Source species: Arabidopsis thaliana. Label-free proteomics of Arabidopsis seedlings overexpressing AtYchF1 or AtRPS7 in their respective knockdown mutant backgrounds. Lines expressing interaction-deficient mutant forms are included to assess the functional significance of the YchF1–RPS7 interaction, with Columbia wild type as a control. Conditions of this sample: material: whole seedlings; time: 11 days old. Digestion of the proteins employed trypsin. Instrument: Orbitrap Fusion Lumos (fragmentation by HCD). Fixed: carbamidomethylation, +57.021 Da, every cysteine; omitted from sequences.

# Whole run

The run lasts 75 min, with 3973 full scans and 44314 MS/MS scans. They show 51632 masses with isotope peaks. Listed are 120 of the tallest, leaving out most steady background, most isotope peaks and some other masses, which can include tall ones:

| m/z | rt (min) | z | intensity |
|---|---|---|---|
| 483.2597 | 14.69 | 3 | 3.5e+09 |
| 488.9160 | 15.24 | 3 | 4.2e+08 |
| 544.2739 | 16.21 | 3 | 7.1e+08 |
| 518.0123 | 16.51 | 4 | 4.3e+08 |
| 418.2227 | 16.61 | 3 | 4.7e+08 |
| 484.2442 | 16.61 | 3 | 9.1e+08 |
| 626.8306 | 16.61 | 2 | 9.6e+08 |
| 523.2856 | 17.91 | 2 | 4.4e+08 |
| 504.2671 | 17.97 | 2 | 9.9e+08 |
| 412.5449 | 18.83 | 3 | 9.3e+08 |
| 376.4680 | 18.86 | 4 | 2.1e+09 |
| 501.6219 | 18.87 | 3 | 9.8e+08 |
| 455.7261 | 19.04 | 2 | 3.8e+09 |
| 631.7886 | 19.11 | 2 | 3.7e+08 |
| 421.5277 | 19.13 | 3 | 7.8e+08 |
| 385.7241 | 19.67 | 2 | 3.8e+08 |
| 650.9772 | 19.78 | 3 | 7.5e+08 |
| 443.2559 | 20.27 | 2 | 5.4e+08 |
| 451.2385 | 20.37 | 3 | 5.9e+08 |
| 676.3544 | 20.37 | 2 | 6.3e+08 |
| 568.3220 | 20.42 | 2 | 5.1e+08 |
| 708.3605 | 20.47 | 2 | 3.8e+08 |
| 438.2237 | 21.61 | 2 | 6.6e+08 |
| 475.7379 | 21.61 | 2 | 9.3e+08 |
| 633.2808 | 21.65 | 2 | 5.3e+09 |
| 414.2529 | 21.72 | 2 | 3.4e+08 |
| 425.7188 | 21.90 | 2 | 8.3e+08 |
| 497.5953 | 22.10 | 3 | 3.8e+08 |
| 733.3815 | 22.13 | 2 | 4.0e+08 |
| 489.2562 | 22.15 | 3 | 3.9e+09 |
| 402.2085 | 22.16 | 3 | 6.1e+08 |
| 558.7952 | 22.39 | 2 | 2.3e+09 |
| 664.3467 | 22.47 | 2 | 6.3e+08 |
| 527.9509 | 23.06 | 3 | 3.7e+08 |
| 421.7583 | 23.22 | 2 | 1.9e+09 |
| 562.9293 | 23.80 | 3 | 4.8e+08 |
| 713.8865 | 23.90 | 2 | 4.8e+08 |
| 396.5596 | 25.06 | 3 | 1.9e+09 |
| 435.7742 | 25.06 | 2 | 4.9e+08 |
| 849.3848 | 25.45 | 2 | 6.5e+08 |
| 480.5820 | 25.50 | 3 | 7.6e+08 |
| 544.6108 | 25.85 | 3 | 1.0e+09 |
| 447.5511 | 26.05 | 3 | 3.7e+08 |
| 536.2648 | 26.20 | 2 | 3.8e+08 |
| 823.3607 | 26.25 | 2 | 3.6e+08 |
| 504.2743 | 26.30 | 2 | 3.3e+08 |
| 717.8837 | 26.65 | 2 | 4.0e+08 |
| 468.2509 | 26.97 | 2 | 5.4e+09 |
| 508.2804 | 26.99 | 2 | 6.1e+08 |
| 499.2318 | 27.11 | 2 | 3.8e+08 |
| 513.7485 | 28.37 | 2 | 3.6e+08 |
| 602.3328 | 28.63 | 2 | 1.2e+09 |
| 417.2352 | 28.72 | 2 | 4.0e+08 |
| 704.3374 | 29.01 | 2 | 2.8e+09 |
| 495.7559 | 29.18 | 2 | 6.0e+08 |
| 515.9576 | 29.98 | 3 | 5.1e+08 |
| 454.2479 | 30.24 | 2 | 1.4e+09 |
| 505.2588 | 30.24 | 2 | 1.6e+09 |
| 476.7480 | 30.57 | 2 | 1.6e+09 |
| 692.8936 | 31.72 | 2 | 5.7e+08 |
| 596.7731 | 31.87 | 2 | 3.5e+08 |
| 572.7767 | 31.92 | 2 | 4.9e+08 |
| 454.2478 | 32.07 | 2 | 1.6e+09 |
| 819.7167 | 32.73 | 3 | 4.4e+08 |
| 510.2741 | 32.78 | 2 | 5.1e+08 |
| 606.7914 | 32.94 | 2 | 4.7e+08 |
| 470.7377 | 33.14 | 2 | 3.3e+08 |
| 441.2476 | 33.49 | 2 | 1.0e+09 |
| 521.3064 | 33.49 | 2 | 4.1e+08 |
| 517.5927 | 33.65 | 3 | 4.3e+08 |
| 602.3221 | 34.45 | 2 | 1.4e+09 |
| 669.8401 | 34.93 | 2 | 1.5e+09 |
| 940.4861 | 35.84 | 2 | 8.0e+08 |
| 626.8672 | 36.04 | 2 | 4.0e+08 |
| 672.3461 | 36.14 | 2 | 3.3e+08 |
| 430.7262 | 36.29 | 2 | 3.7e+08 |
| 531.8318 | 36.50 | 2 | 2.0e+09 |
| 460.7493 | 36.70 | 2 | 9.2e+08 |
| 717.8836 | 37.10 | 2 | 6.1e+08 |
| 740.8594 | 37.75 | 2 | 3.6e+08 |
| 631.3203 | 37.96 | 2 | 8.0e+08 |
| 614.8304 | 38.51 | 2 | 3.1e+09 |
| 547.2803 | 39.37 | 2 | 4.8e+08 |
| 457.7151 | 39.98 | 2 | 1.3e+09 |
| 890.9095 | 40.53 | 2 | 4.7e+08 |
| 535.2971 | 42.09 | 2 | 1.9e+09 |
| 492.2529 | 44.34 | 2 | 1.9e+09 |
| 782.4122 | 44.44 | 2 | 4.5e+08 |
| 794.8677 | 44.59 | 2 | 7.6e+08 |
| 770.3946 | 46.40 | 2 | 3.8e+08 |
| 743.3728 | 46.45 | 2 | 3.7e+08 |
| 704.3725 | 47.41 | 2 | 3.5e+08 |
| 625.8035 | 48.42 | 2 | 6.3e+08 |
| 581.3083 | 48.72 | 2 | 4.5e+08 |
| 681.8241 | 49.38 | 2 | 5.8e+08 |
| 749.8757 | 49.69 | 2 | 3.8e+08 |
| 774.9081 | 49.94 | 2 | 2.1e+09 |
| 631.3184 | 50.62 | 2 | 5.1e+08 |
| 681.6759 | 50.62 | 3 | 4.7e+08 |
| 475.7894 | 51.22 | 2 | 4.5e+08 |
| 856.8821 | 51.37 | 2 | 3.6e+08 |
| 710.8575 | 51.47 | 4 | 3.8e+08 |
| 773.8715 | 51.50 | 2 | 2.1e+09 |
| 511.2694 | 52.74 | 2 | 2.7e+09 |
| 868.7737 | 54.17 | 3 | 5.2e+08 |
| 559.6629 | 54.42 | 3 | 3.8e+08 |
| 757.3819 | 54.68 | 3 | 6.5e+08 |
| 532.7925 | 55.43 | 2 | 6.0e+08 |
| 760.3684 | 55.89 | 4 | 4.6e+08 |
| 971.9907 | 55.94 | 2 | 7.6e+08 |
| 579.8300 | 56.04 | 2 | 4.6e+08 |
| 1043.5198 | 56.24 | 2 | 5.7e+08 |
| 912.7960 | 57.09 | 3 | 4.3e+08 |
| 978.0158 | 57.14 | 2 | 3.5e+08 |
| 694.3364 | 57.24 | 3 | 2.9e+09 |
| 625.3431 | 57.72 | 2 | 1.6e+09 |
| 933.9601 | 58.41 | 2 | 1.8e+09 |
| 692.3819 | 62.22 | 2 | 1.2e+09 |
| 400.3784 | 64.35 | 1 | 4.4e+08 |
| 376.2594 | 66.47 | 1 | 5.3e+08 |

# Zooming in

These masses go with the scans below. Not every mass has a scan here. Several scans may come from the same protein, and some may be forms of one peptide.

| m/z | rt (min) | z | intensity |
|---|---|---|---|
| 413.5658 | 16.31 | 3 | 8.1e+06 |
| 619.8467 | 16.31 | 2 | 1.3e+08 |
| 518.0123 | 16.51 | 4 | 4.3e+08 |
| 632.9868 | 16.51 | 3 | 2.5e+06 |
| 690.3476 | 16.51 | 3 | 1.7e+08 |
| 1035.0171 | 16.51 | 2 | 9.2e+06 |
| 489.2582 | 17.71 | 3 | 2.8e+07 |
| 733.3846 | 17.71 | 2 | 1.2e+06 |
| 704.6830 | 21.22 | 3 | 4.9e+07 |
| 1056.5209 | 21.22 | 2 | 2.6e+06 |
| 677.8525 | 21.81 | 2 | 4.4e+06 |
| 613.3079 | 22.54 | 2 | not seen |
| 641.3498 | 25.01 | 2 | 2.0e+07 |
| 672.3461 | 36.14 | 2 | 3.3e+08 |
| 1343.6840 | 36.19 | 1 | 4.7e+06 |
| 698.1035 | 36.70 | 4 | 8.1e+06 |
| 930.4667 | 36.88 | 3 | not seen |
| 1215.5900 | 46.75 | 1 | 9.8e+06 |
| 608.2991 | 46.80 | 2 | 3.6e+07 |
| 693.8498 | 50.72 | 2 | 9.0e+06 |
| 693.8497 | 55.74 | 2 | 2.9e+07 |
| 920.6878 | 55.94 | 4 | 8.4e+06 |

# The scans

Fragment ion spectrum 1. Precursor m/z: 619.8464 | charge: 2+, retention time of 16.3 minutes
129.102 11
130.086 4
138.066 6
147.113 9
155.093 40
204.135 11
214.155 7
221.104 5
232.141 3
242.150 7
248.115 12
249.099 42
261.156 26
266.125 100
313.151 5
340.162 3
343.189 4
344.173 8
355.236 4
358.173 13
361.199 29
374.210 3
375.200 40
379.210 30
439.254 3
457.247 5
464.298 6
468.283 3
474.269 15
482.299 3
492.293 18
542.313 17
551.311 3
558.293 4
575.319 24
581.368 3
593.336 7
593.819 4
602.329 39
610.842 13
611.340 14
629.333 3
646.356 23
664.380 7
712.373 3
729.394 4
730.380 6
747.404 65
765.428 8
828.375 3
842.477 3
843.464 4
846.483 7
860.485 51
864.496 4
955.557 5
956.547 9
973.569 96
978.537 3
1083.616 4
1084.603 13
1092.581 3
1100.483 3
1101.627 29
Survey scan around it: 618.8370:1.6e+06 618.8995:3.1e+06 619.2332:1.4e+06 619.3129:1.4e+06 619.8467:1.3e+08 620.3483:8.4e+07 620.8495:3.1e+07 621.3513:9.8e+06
ID: HQLITATVNGGK
Posterior probability: 0.99
Runners-up: none in contention
Labelled peaks: 129.102: y1-H2O+; 130.086: y1-NH3+; 147.113: y1+; 204.135: y2+; 214.155: int QL-CO; 242.150: int QL; 248.115: b2-H2O+; 249.099: b2-NH3+; 261.156: y3+; 266.125: b2+; 355.236: int QLI; 358.173: y4-NH3+; 361.199: b3-H2O+; 375.200: y4+; 379.210: b3+; 464.298: a4+; 474.269: y5+; 492.293: b4+; 542.313: y11-H2O++; 558.293: y6-NH3+; 575.319: y6+; 610.842: parent-H2O++; 611.340: parent-NH3++; 629.333: y7-NH3+; 646.356: y7+; 664.380: b6+; 729.394: y8-H2O+; 730.380: y8-NH3+; 747.404: y8+; 765.428: b7+; 842.477: y9-H2O+; 843.464: y9-NH3+; 846.483: b8-H2O+; 860.485: y9+; 864.496: b8+; 955.557: y10-H2O+; 956.547: y10-NH3+; 973.569: y10+; 978.537: b9+; 1083.616: y11-H2O+; 1084.603: y11-NH3+; 1092.581: b11+; 1101.627: y11+

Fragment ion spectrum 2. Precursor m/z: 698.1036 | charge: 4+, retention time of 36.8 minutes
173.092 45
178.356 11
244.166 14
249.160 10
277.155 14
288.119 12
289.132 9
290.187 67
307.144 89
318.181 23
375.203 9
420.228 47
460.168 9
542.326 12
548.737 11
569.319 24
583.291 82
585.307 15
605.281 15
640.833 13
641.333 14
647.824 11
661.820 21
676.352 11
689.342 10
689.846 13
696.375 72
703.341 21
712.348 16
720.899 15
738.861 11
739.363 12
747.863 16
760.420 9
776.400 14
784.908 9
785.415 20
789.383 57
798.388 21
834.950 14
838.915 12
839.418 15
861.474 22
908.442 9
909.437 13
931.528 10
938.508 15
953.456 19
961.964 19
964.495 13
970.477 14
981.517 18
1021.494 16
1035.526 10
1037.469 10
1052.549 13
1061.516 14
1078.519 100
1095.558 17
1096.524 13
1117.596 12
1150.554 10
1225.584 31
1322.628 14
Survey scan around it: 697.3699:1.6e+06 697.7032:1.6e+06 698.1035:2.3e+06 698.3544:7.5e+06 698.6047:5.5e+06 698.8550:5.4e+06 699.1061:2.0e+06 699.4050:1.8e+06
ID: TADGDEGGKHQLITATVNGGK[Carbamyl]LYICK
Posterior probability: 0.90
Runners-up: none in contention
Labelled peaks: 173.092: b2+; 249.160: int LY-CO; 277.155: int LY; 288.119: b3+; 289.132: y2-H2O+; 307.144: y2+; 420.228: y3+; 460.168: b5+; 548.737: b11++; 583.291: y4+; 605.281: b12++; 661.820: b13++; 696.375: y5+; 703.341: b14-H2O++; 712.348: b14++; 738.861: b15-H2O++; 739.363: b15-H2O++ M+1; 747.863: b15++; 789.383: b16-H2O++; 798.388: b16++; 838.915: b17-H2O++; 839.418: b17-H2O++ M+1; 953.456: b20-NH3++; 961.964: b20++; 964.495: y8-NH3+; 981.517: y8+; 1095.558: y9+; 1322.628: b13+

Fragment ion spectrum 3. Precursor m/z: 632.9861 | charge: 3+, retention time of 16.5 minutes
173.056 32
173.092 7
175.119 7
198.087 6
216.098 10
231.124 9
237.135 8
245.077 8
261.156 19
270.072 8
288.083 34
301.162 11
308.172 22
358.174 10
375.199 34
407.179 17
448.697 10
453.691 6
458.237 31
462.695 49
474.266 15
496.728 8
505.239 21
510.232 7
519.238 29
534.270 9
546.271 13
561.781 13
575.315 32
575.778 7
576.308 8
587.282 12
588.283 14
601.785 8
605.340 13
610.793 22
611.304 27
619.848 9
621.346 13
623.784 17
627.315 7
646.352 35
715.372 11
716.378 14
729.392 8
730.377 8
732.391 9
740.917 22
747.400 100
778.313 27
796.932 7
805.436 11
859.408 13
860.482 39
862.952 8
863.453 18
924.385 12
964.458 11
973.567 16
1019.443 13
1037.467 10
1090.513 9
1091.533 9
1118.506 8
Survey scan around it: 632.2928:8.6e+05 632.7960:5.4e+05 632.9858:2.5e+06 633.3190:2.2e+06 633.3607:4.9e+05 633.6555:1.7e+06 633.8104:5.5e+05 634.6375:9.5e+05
Relative to scan 1, this peptide measures about 658.26 Da heavier. Shared peaks include that scan's y3+, y4+, y5+, y6+, y7+, y8+, y9+ and y10+. Moved by the same mass: that scan's b2+ to 924.385 (b9+ here), b3+ to 1037.467 (b10+ here).
ID: DGDEGGKHQLITATVNGGK
Posterior probability: 0.99
Runners-up: none in contention
Labelled peaks: 173.056: b2+; 173.092: int TA; 245.077: int DE; 261.156: y3+; 270.072: b3-H2O+; 288.083: b3+; 358.174: y4-NH3+; 375.199: y4+; 453.691: b9-H2O++; 462.695: b9++; 474.266: y5+; 510.232: b10-H2O++; 519.238: b10++; 575.315: y6+; 575.778: b11++; 619.848: y12++; 627.315: parent-NH3+++; 646.352: y7+; 729.392: y8-H2O+; 730.377: y8-NH3+; 740.917: y15++; 747.400: y8+; 778.313: b8-H2O+; 805.436: y16++; 860.482: y9+; 862.952: y17++; 924.385: b9+; 973.567: y10+; 1037.467: b10+

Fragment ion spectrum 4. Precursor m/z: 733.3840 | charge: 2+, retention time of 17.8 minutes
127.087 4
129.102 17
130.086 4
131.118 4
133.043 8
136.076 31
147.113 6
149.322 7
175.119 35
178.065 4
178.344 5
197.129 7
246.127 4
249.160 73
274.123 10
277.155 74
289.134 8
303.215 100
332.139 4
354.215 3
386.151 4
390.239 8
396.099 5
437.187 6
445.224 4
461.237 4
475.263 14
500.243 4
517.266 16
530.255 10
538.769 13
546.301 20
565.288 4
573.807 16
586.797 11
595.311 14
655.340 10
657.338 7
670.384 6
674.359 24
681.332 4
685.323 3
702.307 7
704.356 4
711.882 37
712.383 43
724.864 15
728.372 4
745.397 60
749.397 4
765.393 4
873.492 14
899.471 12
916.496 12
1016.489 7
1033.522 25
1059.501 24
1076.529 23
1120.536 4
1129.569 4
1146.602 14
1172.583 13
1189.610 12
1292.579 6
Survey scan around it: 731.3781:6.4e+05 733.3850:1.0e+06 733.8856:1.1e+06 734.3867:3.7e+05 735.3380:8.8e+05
ID: LYICK[Carbamyl]AQAGDKR
Posterior probability: 0.90
Runners-up: none in contention
Labelled peaks: 133.043: imm C(cam); 136.076: imm Y; 175.119: y1+; 246.127: int IC-CO; 249.160: a2+; 274.123: int IC; 277.155: b2+; 303.215: y2+; 332.139: int CK[Carbamyl]; 390.239: b3+; 437.187: int YIC; 445.224: int ICK[Carbamyl]; 475.263: y4+; 530.255: y9-NH3++; 538.769: y9++; 546.301: y5+; 586.797: y10-NH3++; 595.311: y10++; 657.338: y6-NH3+; 674.359: y6+; 724.864: parent-NH3++; 728.372: y7-NH3+; 745.397: y7+; 899.471: y8-NH3+; 916.496: y8+; 1059.501: y9-NH3+; 1076.529: y9+; 1172.583: y10-NH3+; 1189.610: y10+

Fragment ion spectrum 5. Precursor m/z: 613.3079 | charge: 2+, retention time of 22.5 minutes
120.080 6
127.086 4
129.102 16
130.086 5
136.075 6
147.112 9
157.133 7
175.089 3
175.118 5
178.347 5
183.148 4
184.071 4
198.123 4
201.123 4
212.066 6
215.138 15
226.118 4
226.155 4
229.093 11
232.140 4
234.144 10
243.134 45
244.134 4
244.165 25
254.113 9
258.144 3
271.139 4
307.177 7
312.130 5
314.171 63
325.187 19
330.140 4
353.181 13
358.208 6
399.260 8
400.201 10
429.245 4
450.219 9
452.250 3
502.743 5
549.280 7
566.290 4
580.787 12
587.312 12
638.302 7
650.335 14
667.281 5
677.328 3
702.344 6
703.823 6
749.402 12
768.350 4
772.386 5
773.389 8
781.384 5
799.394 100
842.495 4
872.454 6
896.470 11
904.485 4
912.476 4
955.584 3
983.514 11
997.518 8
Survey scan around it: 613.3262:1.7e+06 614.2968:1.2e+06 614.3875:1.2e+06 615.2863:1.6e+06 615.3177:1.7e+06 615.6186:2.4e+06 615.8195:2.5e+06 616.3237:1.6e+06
ID: NNTFVTVTDSK
Posterior probability: 0.99
Runners-up: none in contention
Labelled peaks: 120.080: imm F; 129.102: y1-H2O+; 130.086: y1-NH3+; 147.112: y1+; 212.066: b2-NH3+; 229.093: b2+; 234.144: y2+; 312.130: b3-H2O+; 330.140: b3+; 450.219: y4+; 650.335: y6+; 677.328: b6+; 749.402: y7+; 896.470: y8+; 997.518: y9+
Probable second peptide in the scan: IEAIPDGTAGGPK, 2+, precursor 613.33. Ions: 243.134: b2+; 244.165: y2+; 314.171: b3+; 358.208: y4+; 429.245: y5+; 587.312: y7+; 702.344: y8+; 799.394: y9+; 912.476: y10+; 983.514: y11+

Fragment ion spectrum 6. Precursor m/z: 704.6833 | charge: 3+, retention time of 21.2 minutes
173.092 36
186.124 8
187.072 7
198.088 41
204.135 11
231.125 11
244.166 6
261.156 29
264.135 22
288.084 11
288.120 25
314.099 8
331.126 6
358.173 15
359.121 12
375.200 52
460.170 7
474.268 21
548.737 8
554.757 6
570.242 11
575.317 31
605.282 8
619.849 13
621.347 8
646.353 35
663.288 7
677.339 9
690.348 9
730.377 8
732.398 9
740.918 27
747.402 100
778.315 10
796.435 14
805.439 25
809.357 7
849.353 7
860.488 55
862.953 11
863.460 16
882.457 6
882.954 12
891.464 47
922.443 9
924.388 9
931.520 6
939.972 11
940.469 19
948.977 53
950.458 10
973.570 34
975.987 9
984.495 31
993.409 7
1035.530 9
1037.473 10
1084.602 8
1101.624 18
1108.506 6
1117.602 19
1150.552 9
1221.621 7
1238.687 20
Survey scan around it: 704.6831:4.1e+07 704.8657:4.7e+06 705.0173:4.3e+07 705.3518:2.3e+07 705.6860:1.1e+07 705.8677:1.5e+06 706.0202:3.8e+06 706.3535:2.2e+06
Compared with scan 3, the neutral mass is about 215.09 Da heavier. The peaks in common include that scan's y7+, y8+, y9+, y10+, y12++, y15++, y16++ and y17++. Shifted by that mass, divided by the ion's charge: scan 3's b9++ to 570.242 (b11++ here).
ID: [Carbamyl]-TADGDEGGKHQLITATVNGGK
Posterior probability: 0.85
Runners-up: none in contention
Labelled peaks: 173.092: int TA; 186.124: y2-H2O+; 187.072: int AD; 198.088: b2-H2O+; 204.135: y2+; 261.156: y3+; 288.084: int DGD; 331.126: b3+; 358.173: y4-NH3+; 359.121: int ADGD; 375.200: y4+; 474.268: y5+; 570.242: b11++; 575.317: y6+; 619.849: y12++; 646.353: y7+; 730.377: y8-NH3+; 732.398: y15-NH3++; 740.918: y15++; 747.402: y8+; 796.435: y16-H2O++; 805.439: y16++; 860.488: y9+; 862.953: y17++; 863.460: y17++ M+1; 882.457: y18-H2O++; 882.954: y18-NH3++; 891.464: y18++; 939.972: y19-H2O++; 940.469: y19-NH3++; 948.977: y19++; 973.570: y10+; 975.987: y20-NH3++; 984.495: y20++; 993.409: b10-H2O+; 1084.602: y11-NH3+; 1101.624: y11+; 1238.687: y12+

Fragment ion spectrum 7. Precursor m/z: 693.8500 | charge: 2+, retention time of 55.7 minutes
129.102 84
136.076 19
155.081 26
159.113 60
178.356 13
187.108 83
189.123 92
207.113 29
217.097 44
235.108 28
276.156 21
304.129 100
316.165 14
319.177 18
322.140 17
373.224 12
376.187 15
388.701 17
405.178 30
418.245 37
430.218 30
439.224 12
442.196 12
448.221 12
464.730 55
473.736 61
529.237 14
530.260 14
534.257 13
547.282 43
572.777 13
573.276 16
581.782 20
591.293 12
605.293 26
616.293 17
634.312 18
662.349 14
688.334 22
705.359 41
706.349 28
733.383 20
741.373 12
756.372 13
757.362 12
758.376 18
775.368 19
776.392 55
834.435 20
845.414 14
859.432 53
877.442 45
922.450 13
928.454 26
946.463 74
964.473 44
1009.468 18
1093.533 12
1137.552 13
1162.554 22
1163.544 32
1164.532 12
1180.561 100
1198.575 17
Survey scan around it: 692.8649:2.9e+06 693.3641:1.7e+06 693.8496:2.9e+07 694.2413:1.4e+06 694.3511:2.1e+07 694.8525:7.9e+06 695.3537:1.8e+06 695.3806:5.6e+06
ID: [Carbamyl]-KFVESAATSFSVA
Posterior probability: 0.80
Runners-up: none in contention
Labelled peaks: 159.113: int SV-CO; 187.108: int SV; 189.123: y2+; 207.113: int SF-CO; 217.097: int SF-H2O; 235.108: int SF; 276.156: y3+; 304.129: int SFS-H2O; 319.177: b2+; 322.140: int SFS; 376.187: int FVE; 388.701: b7++; 418.245: b3+; 430.218: b8-H2O++; 439.224: b8++; 473.736: b9-H2O++; 530.260: b4-NH3+; 547.282: b4+; 688.334: b6-NH3+; 705.359: b6+; 758.376: b7-H2O+; 776.392: b7+; 859.432: b8-H2O+; 877.442: b8+; 946.463: b9-H2O+; 964.473: b9+; 1093.533: b10-H2O+; 1180.561: b11-H2O+; 1198.575: b11+

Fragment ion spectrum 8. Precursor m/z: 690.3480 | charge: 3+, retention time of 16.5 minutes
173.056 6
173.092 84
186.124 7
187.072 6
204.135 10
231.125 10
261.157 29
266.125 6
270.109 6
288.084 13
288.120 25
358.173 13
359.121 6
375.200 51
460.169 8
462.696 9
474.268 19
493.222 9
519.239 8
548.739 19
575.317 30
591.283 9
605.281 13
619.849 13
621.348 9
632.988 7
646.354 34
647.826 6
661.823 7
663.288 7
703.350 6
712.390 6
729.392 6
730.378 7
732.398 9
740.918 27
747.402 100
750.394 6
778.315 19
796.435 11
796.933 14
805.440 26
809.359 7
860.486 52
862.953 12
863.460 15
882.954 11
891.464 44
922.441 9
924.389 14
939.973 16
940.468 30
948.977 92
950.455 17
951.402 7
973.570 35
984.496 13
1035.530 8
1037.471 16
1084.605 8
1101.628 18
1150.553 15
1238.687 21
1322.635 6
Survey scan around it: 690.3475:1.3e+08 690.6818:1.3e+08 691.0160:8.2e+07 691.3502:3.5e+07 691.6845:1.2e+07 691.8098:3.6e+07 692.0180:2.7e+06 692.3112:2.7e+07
Relative to scan 6, the neutral mass is about 43.01 Da lighter. The peaks in common include scan 6's y12+, y12++, y15++, y16++, y17++, y18++, y19++ and y20++. Shifted by that mass, divided by the ion's charge: that scan's b3+ to 288.120, b11++ to 548.739.
ID: TADGDEGGKHQLITATVNGGK
Posterior probability: 0.99
Runners-up: none in contention
Labelled peaks: 173.056: int DG; 173.092: b2+; 186.124: y2-H2O+; 187.072: int AD; 204.135: y2+; 261.157: y3+; 266.125: int HQ; 270.109: b3-H2O+; 288.084: int DGD; 288.120: b3+; 358.173: y4-NH3+; 359.121: int ADGD; 375.200: y4+; 460.169: b5+; 474.268: y5+; 548.739: b11++; 575.317: y6+; 605.281: b12++; 619.849: y12++; 632.988: y19+++; 646.354: y7+; 661.823: b13++; 729.392: y8-H2O+; 730.378: y8-NH3+; 732.398: y15-NH3++; 740.918: y15++; 747.402: y8+; 796.435: y16-H2O++; 796.933: y16-NH3++; 805.440: y16++; 860.486: y9+; 862.953: y17++; 863.460: y17++ M+1; 882.954: y18-NH3++; 891.464: y18++; 939.973: y19-H2O++; 940.468: y19-NH3++; 948.977: y19++; 973.570: y10+; 984.496: y20++; 1084.605: y11-NH3+; 1101.628: y11+; 1238.687: y12+; 1322.635: b13+

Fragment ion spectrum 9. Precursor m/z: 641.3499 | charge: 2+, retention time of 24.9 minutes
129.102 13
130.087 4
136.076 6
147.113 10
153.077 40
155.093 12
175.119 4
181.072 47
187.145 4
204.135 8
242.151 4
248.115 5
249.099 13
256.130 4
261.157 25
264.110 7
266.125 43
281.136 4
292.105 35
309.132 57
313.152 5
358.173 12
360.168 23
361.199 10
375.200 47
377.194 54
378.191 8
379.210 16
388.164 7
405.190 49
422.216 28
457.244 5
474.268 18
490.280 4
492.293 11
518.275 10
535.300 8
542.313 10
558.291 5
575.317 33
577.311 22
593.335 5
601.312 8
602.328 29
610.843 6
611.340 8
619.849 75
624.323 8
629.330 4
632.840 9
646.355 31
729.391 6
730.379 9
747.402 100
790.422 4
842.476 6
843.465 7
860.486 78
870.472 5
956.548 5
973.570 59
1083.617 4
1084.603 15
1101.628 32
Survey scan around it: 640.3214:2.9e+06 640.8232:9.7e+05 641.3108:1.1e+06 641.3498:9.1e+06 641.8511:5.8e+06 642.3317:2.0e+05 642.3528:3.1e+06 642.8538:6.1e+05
Compared with scan 1, the neutral mass is about 43.01 Da heavier. The peaks in common include scan 1's y4+, y5+, y6+, y7+, y8+, y9+, y10+ and y11+. Shifted by that mass: that scan's b2+ to 309.132, b3+ to 422.216, b4+ to 535.300.
ID: [Carbamyl]-HQLITATVNGGK
Posterior probability: 0.90
Runners-up: none in contention
Labelled peaks: 129.102: y1-H2O+; 130.087: y1-NH3+; 147.113: y1+; 153.077: a1+; 181.072: b1+; 204.135: y2+; 242.151: int QL; 261.157: y3+; 281.136: a2+; 292.105: b2-NH3+; 309.132: b2+; 358.173: y4-NH3+; 375.200: y4+; 405.190: b3-NH3+; 422.216: b3+; 457.244: y5-NH3+; 474.268: y5+; 518.275: b4-NH3+; 535.300: b4+; 542.313: y11-H2O++; 558.291: y6-NH3+; 575.317: y6+; 629.330: y7-NH3+; 632.840: parent-NH3++; 646.355: y7+; 729.391: y8-H2O+; 730.379: y8-NH3+; 747.402: y8+; 790.422: b7-H2O+; 842.476: y9-H2O+; 843.465: y9-NH3+; 860.486: y9+; 956.548: y10-NH3+; 973.570: y10+; 1083.617: y11-H2O+; 1084.603: y11-NH3+; 1101.628: y11+

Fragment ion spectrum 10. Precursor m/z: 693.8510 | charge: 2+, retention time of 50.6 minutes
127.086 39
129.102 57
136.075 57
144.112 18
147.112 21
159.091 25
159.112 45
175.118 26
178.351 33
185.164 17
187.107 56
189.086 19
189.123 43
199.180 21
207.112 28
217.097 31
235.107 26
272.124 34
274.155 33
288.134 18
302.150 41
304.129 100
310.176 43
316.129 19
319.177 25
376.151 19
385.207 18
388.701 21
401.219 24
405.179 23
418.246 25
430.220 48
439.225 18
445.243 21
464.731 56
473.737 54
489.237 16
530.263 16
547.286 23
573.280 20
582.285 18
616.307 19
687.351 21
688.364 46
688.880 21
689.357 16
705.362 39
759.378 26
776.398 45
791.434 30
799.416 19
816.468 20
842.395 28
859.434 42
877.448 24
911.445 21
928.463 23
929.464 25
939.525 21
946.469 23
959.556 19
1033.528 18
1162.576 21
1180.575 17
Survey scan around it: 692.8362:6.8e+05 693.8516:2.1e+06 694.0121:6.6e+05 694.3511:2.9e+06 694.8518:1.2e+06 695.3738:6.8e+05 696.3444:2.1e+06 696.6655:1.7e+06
ID: K[Carbamyl]FVESAATSFSVA
Posterior probability: 0.55
Runners-up: [Carbamyl]-KFVESAATSFSVA (confidence 0.35)
Labelled peaks under the best match: 144.112: a1+; 189.123: y2+; 302.150: b2-NH3+; 319.177: b2+; 388.701: b7++; 401.219: b3-NH3+; 418.246: b3+; 430.220: b8-H2O++; 439.225: b8++; 473.737: b9-H2O++; 530.263: b4-NH3+; 547.286: b4+; 616.307: b5-H2O+; 687.351: b6-H2O+; 705.362: b6+; 759.378: b7-NH3+; 776.398: b7+; 859.434: b8-H2O+; 877.448: b8+; 946.469: b9-H2O+; 1180.575: b11-H2O+

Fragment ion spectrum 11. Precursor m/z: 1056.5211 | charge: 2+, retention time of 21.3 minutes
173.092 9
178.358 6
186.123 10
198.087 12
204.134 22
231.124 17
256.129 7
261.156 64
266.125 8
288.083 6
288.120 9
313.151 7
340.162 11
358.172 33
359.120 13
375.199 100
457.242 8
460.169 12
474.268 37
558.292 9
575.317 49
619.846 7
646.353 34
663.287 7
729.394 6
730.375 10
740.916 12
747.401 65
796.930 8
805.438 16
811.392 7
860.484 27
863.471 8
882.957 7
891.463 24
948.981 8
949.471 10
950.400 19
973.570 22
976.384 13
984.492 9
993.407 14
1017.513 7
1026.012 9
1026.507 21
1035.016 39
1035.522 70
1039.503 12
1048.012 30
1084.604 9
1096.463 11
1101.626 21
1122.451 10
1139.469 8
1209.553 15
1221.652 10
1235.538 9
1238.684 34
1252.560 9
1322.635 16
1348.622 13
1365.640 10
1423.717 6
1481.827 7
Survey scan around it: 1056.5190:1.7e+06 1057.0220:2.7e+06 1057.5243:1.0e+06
ID: unassigned

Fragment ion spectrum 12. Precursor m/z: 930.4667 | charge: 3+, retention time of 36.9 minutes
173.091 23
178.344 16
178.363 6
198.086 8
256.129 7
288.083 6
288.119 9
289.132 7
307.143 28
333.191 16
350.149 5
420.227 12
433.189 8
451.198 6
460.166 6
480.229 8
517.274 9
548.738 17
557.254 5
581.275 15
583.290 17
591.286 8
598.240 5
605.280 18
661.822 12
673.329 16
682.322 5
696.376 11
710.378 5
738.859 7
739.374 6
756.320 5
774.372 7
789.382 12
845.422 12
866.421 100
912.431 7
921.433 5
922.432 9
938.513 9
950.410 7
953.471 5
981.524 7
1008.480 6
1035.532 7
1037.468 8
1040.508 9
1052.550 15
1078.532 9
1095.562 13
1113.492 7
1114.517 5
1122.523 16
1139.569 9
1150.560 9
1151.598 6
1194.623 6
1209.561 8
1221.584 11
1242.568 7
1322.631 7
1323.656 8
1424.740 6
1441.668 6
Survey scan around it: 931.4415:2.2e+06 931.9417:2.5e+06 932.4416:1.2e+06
Same neutral mass as scan 2, at another charge and at about the same time. Shared peaks include that scan's b13+, b13++, y2+, y3+, y4+, y5+, y8+ and y9+.
ID: TADGDEGGKHQLITATVNGGK[Carbamyl]LYICK
Posterior probability: 0.85
Runners-up: none in contention
Labelled peaks: 173.091: b2+; 288.083: int DGD; 288.119: b3+; 289.132: y2-H2O+; 307.143: y2+; 420.227: y3+; 460.166: b5+; 548.738: b11++; 583.290: y4+; 605.280: b12++; 661.822: b13++; 696.376: y5+; 738.859: b15-H2O++; 789.382: b16-H2O++; 950.410: b10-H2O+; 981.524: y8+; 1078.532: y9-NH3+; 1095.562: y9+; 1194.623: y10+; 1209.561: b12+; 1322.631: b13+

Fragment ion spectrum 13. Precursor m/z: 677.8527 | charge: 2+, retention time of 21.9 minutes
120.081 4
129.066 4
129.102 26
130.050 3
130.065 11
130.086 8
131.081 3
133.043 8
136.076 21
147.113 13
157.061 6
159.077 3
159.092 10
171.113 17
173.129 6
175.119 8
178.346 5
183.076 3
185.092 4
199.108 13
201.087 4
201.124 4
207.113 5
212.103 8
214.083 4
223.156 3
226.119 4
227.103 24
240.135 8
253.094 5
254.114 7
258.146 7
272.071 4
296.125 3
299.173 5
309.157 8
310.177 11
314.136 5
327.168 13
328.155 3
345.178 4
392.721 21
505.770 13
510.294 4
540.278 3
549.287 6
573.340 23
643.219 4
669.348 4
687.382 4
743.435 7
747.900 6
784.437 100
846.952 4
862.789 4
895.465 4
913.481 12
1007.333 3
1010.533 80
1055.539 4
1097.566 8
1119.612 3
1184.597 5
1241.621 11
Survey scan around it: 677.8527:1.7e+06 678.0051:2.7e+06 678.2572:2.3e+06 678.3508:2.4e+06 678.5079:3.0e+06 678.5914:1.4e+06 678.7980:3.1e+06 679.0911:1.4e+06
ID: IGSSPEPNPSTLR
Posterior probability: 0.99
Runners-up: none in contention
Labelled peaks: 171.113: b2+; 175.119: y1+; 185.092: int SP; 199.108: int PE-CO; 212.103: int PN; 227.103: int PE; 240.135: b3-H2O+; 258.146: b3+; 296.125: int SPE-H2O; 309.157: int PNP; 314.136: int SPE; 327.168: b4-H2O+; 345.178: b4+; 392.721: y7++; 505.770: y9++; 540.278: y10-H2O++; 549.287: y10++; 573.340: y5+; 669.348: parent-NH3++; 687.382: y6+; 784.437: y7+; 895.465: y8-H2O+; 913.481: y8+; 1010.533: y9+; 1097.566: y10+; 1184.597: y11+; 1241.621: y12+

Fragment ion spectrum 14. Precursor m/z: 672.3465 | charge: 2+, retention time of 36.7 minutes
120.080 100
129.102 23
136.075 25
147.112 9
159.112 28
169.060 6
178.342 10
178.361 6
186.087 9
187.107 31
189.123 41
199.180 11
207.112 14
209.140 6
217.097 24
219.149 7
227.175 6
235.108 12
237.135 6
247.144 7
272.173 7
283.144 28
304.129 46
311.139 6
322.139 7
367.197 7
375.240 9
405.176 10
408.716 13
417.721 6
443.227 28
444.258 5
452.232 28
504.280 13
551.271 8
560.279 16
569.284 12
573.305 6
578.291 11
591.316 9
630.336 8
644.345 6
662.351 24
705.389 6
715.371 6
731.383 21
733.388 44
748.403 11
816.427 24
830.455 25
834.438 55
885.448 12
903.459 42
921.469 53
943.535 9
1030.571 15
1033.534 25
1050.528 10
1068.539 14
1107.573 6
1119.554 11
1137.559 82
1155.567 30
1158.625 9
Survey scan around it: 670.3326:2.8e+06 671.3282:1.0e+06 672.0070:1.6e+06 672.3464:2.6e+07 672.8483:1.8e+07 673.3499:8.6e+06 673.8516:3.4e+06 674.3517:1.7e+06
ID: KFVESAATSFSVA
Posterior probability: 0.90
Runners-up: KVFESAATSFSVA (confidence 0.10)
Labelled peaks under the best match: 120.080: imm F; 159.112: int SV-CO; 187.107: int SV; 189.123: y2+; 207.112: int SF-CO; 217.097: int SF-H2O; 219.149: int FV-CO; 235.108: int SF; 247.144: int FV; 304.129: int SFS-H2O; 322.139: int SFS; 367.197: b7++; 375.240: b3+; 408.716: b8-H2O++; 417.721: b8++; 452.232: b9-H2O++; 504.280: b4+; 569.284: b11-H2O++; 573.305: b5-H2O+; 578.291: b11++; 591.316: b5+; 644.345: b6-H2O+; 662.351: b6+; 705.389: a7+; 715.371: b7-H2O+; 733.388: b7+; 816.427: b8-H2O+; 834.438: b8+; 903.459: b9-H2O+; 921.469: b9+; 1050.528: b10-H2O+; 1068.539: b10+; 1137.559: b11-H2O+; 1155.567: b11+

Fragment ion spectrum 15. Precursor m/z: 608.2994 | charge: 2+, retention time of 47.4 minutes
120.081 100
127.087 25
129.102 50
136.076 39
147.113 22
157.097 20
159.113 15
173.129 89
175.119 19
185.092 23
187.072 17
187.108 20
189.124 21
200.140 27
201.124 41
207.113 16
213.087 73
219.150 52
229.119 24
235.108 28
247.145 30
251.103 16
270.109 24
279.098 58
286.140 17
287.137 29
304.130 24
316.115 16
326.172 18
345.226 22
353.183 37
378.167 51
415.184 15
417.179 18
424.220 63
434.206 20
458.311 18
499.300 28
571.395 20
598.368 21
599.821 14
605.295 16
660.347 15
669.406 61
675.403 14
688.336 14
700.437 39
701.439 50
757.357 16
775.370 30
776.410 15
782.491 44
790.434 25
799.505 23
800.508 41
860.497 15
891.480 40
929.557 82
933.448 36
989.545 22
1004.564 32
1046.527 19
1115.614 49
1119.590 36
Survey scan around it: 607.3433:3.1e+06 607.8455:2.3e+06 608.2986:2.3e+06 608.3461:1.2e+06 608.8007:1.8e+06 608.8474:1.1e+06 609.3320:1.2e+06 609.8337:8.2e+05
Compared with scan 14, this peptide measures about 128.09 Da lighter. Recurring here: scan 14's y2+. Moved by the same mass: scan 14's b3+ to 247.145 (b2+ here), b7+ to 605.295 (b6+ here).
ID: FVESAATSFSVA
Posterior probability: 0.90
Runners-up: none in contention
Labelled peaks: 120.081: imm F; 189.124: y2+; 219.150: a2+; 247.145: b2+; 605.295: b6+; 688.336: b7-H2O+; 775.370: b8-H2O+
Probable second peptide in the scan: VGEEVEILGLR, 2+, precursor 607.34. Ions: 157.097: b2+; 175.119: y1+; 286.140: b3+; 345.226: y3+; 415.184: b4+; 458.311: y4+; 571.395: y5+; 700.437: y6+; 799.505: y7+

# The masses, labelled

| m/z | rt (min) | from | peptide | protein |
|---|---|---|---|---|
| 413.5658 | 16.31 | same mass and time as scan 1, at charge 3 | HQLITATVNGGK | PSBP1 (or a close relative) |
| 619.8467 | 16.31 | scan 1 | HQLITATVNGGK | PSBP1 (or a close relative) |
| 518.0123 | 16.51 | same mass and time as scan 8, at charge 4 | TADGDEGGKHQLITATVNGGK | PSBP1 (or a close relative) |
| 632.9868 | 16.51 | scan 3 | DGDEGGKHQLITATVNGGK | PSBP1 (or a close relative) |
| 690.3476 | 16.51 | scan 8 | TADGDEGGKHQLITATVNGGK | PSBP1 (or a close relative) |
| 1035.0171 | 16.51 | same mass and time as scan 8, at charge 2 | TADGDEGGKHQLITATVNGGK | PSBP1 (or a close relative) |
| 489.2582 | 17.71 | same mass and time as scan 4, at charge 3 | LYICK[Carbamyl]AQAGDKR | PSBP1 (or a close relative) |
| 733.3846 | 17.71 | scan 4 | LYICK[Carbamyl]AQAGDKR | PSBP1 (or a close relative) |
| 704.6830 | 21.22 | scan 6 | [Carbamyl]-TADGDEGGKHQLITATVNGGK | PSBP1 (or a close relative) |
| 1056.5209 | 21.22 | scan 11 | not assigned | - |
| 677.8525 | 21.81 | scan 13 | IGSSPEPNPSTLR | NFD3 |
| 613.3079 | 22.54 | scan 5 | NNTFVTVTDSK | NFD3 |
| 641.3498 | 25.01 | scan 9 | [Carbamyl]-HQLITATVNGGK | PSBP1 (or a close relative) |
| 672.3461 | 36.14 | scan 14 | KFVESAATSFSVA | PSBP1 |
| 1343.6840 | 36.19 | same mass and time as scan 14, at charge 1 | KFVESAATSFSVA | PSBP1 |
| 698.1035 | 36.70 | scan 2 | TADGDEGGKHQLITATVNGGK[Carbamyl]LYICK | PSBP1 (or a close relative) |
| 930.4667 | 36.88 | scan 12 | TADGDEGGKHQLITATVNGGK[Carbamyl]LYICK | PSBP1 (or a close relative) |
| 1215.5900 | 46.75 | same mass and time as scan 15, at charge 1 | FVESAATSFSVA | PSBP1 |
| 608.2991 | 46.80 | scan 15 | FVESAATSFSVA | PSBP1 |
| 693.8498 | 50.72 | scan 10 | K[Carbamyl]FVESAATSFSVA (site uncertain) | PSBP1 |
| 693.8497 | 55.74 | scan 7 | [Carbamyl]-KFVESAATSFSVA (uncertain) | PSBP1, if the peptide is right |
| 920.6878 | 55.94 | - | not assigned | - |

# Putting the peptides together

- Scans 1, 2, 3, 4, 6, 8, 9, 10, 12, 14 and 15: 7 peptides of Oxygen-evolving enhancer protein 2-1, chloroplastic (PSBP1, Q42029). These scans cover residues 212-244 and 251-263 of its 263 residues. 5 of the peptides could also come from a close relative. Scan 7 may belong here too.
- Scans 5 and 13: 2 peptides of Small ribosomal subunit protein uS11m (NFD3, Q8VZT8). These scans cover residues 63-75 and 203-213 of its 314 residues.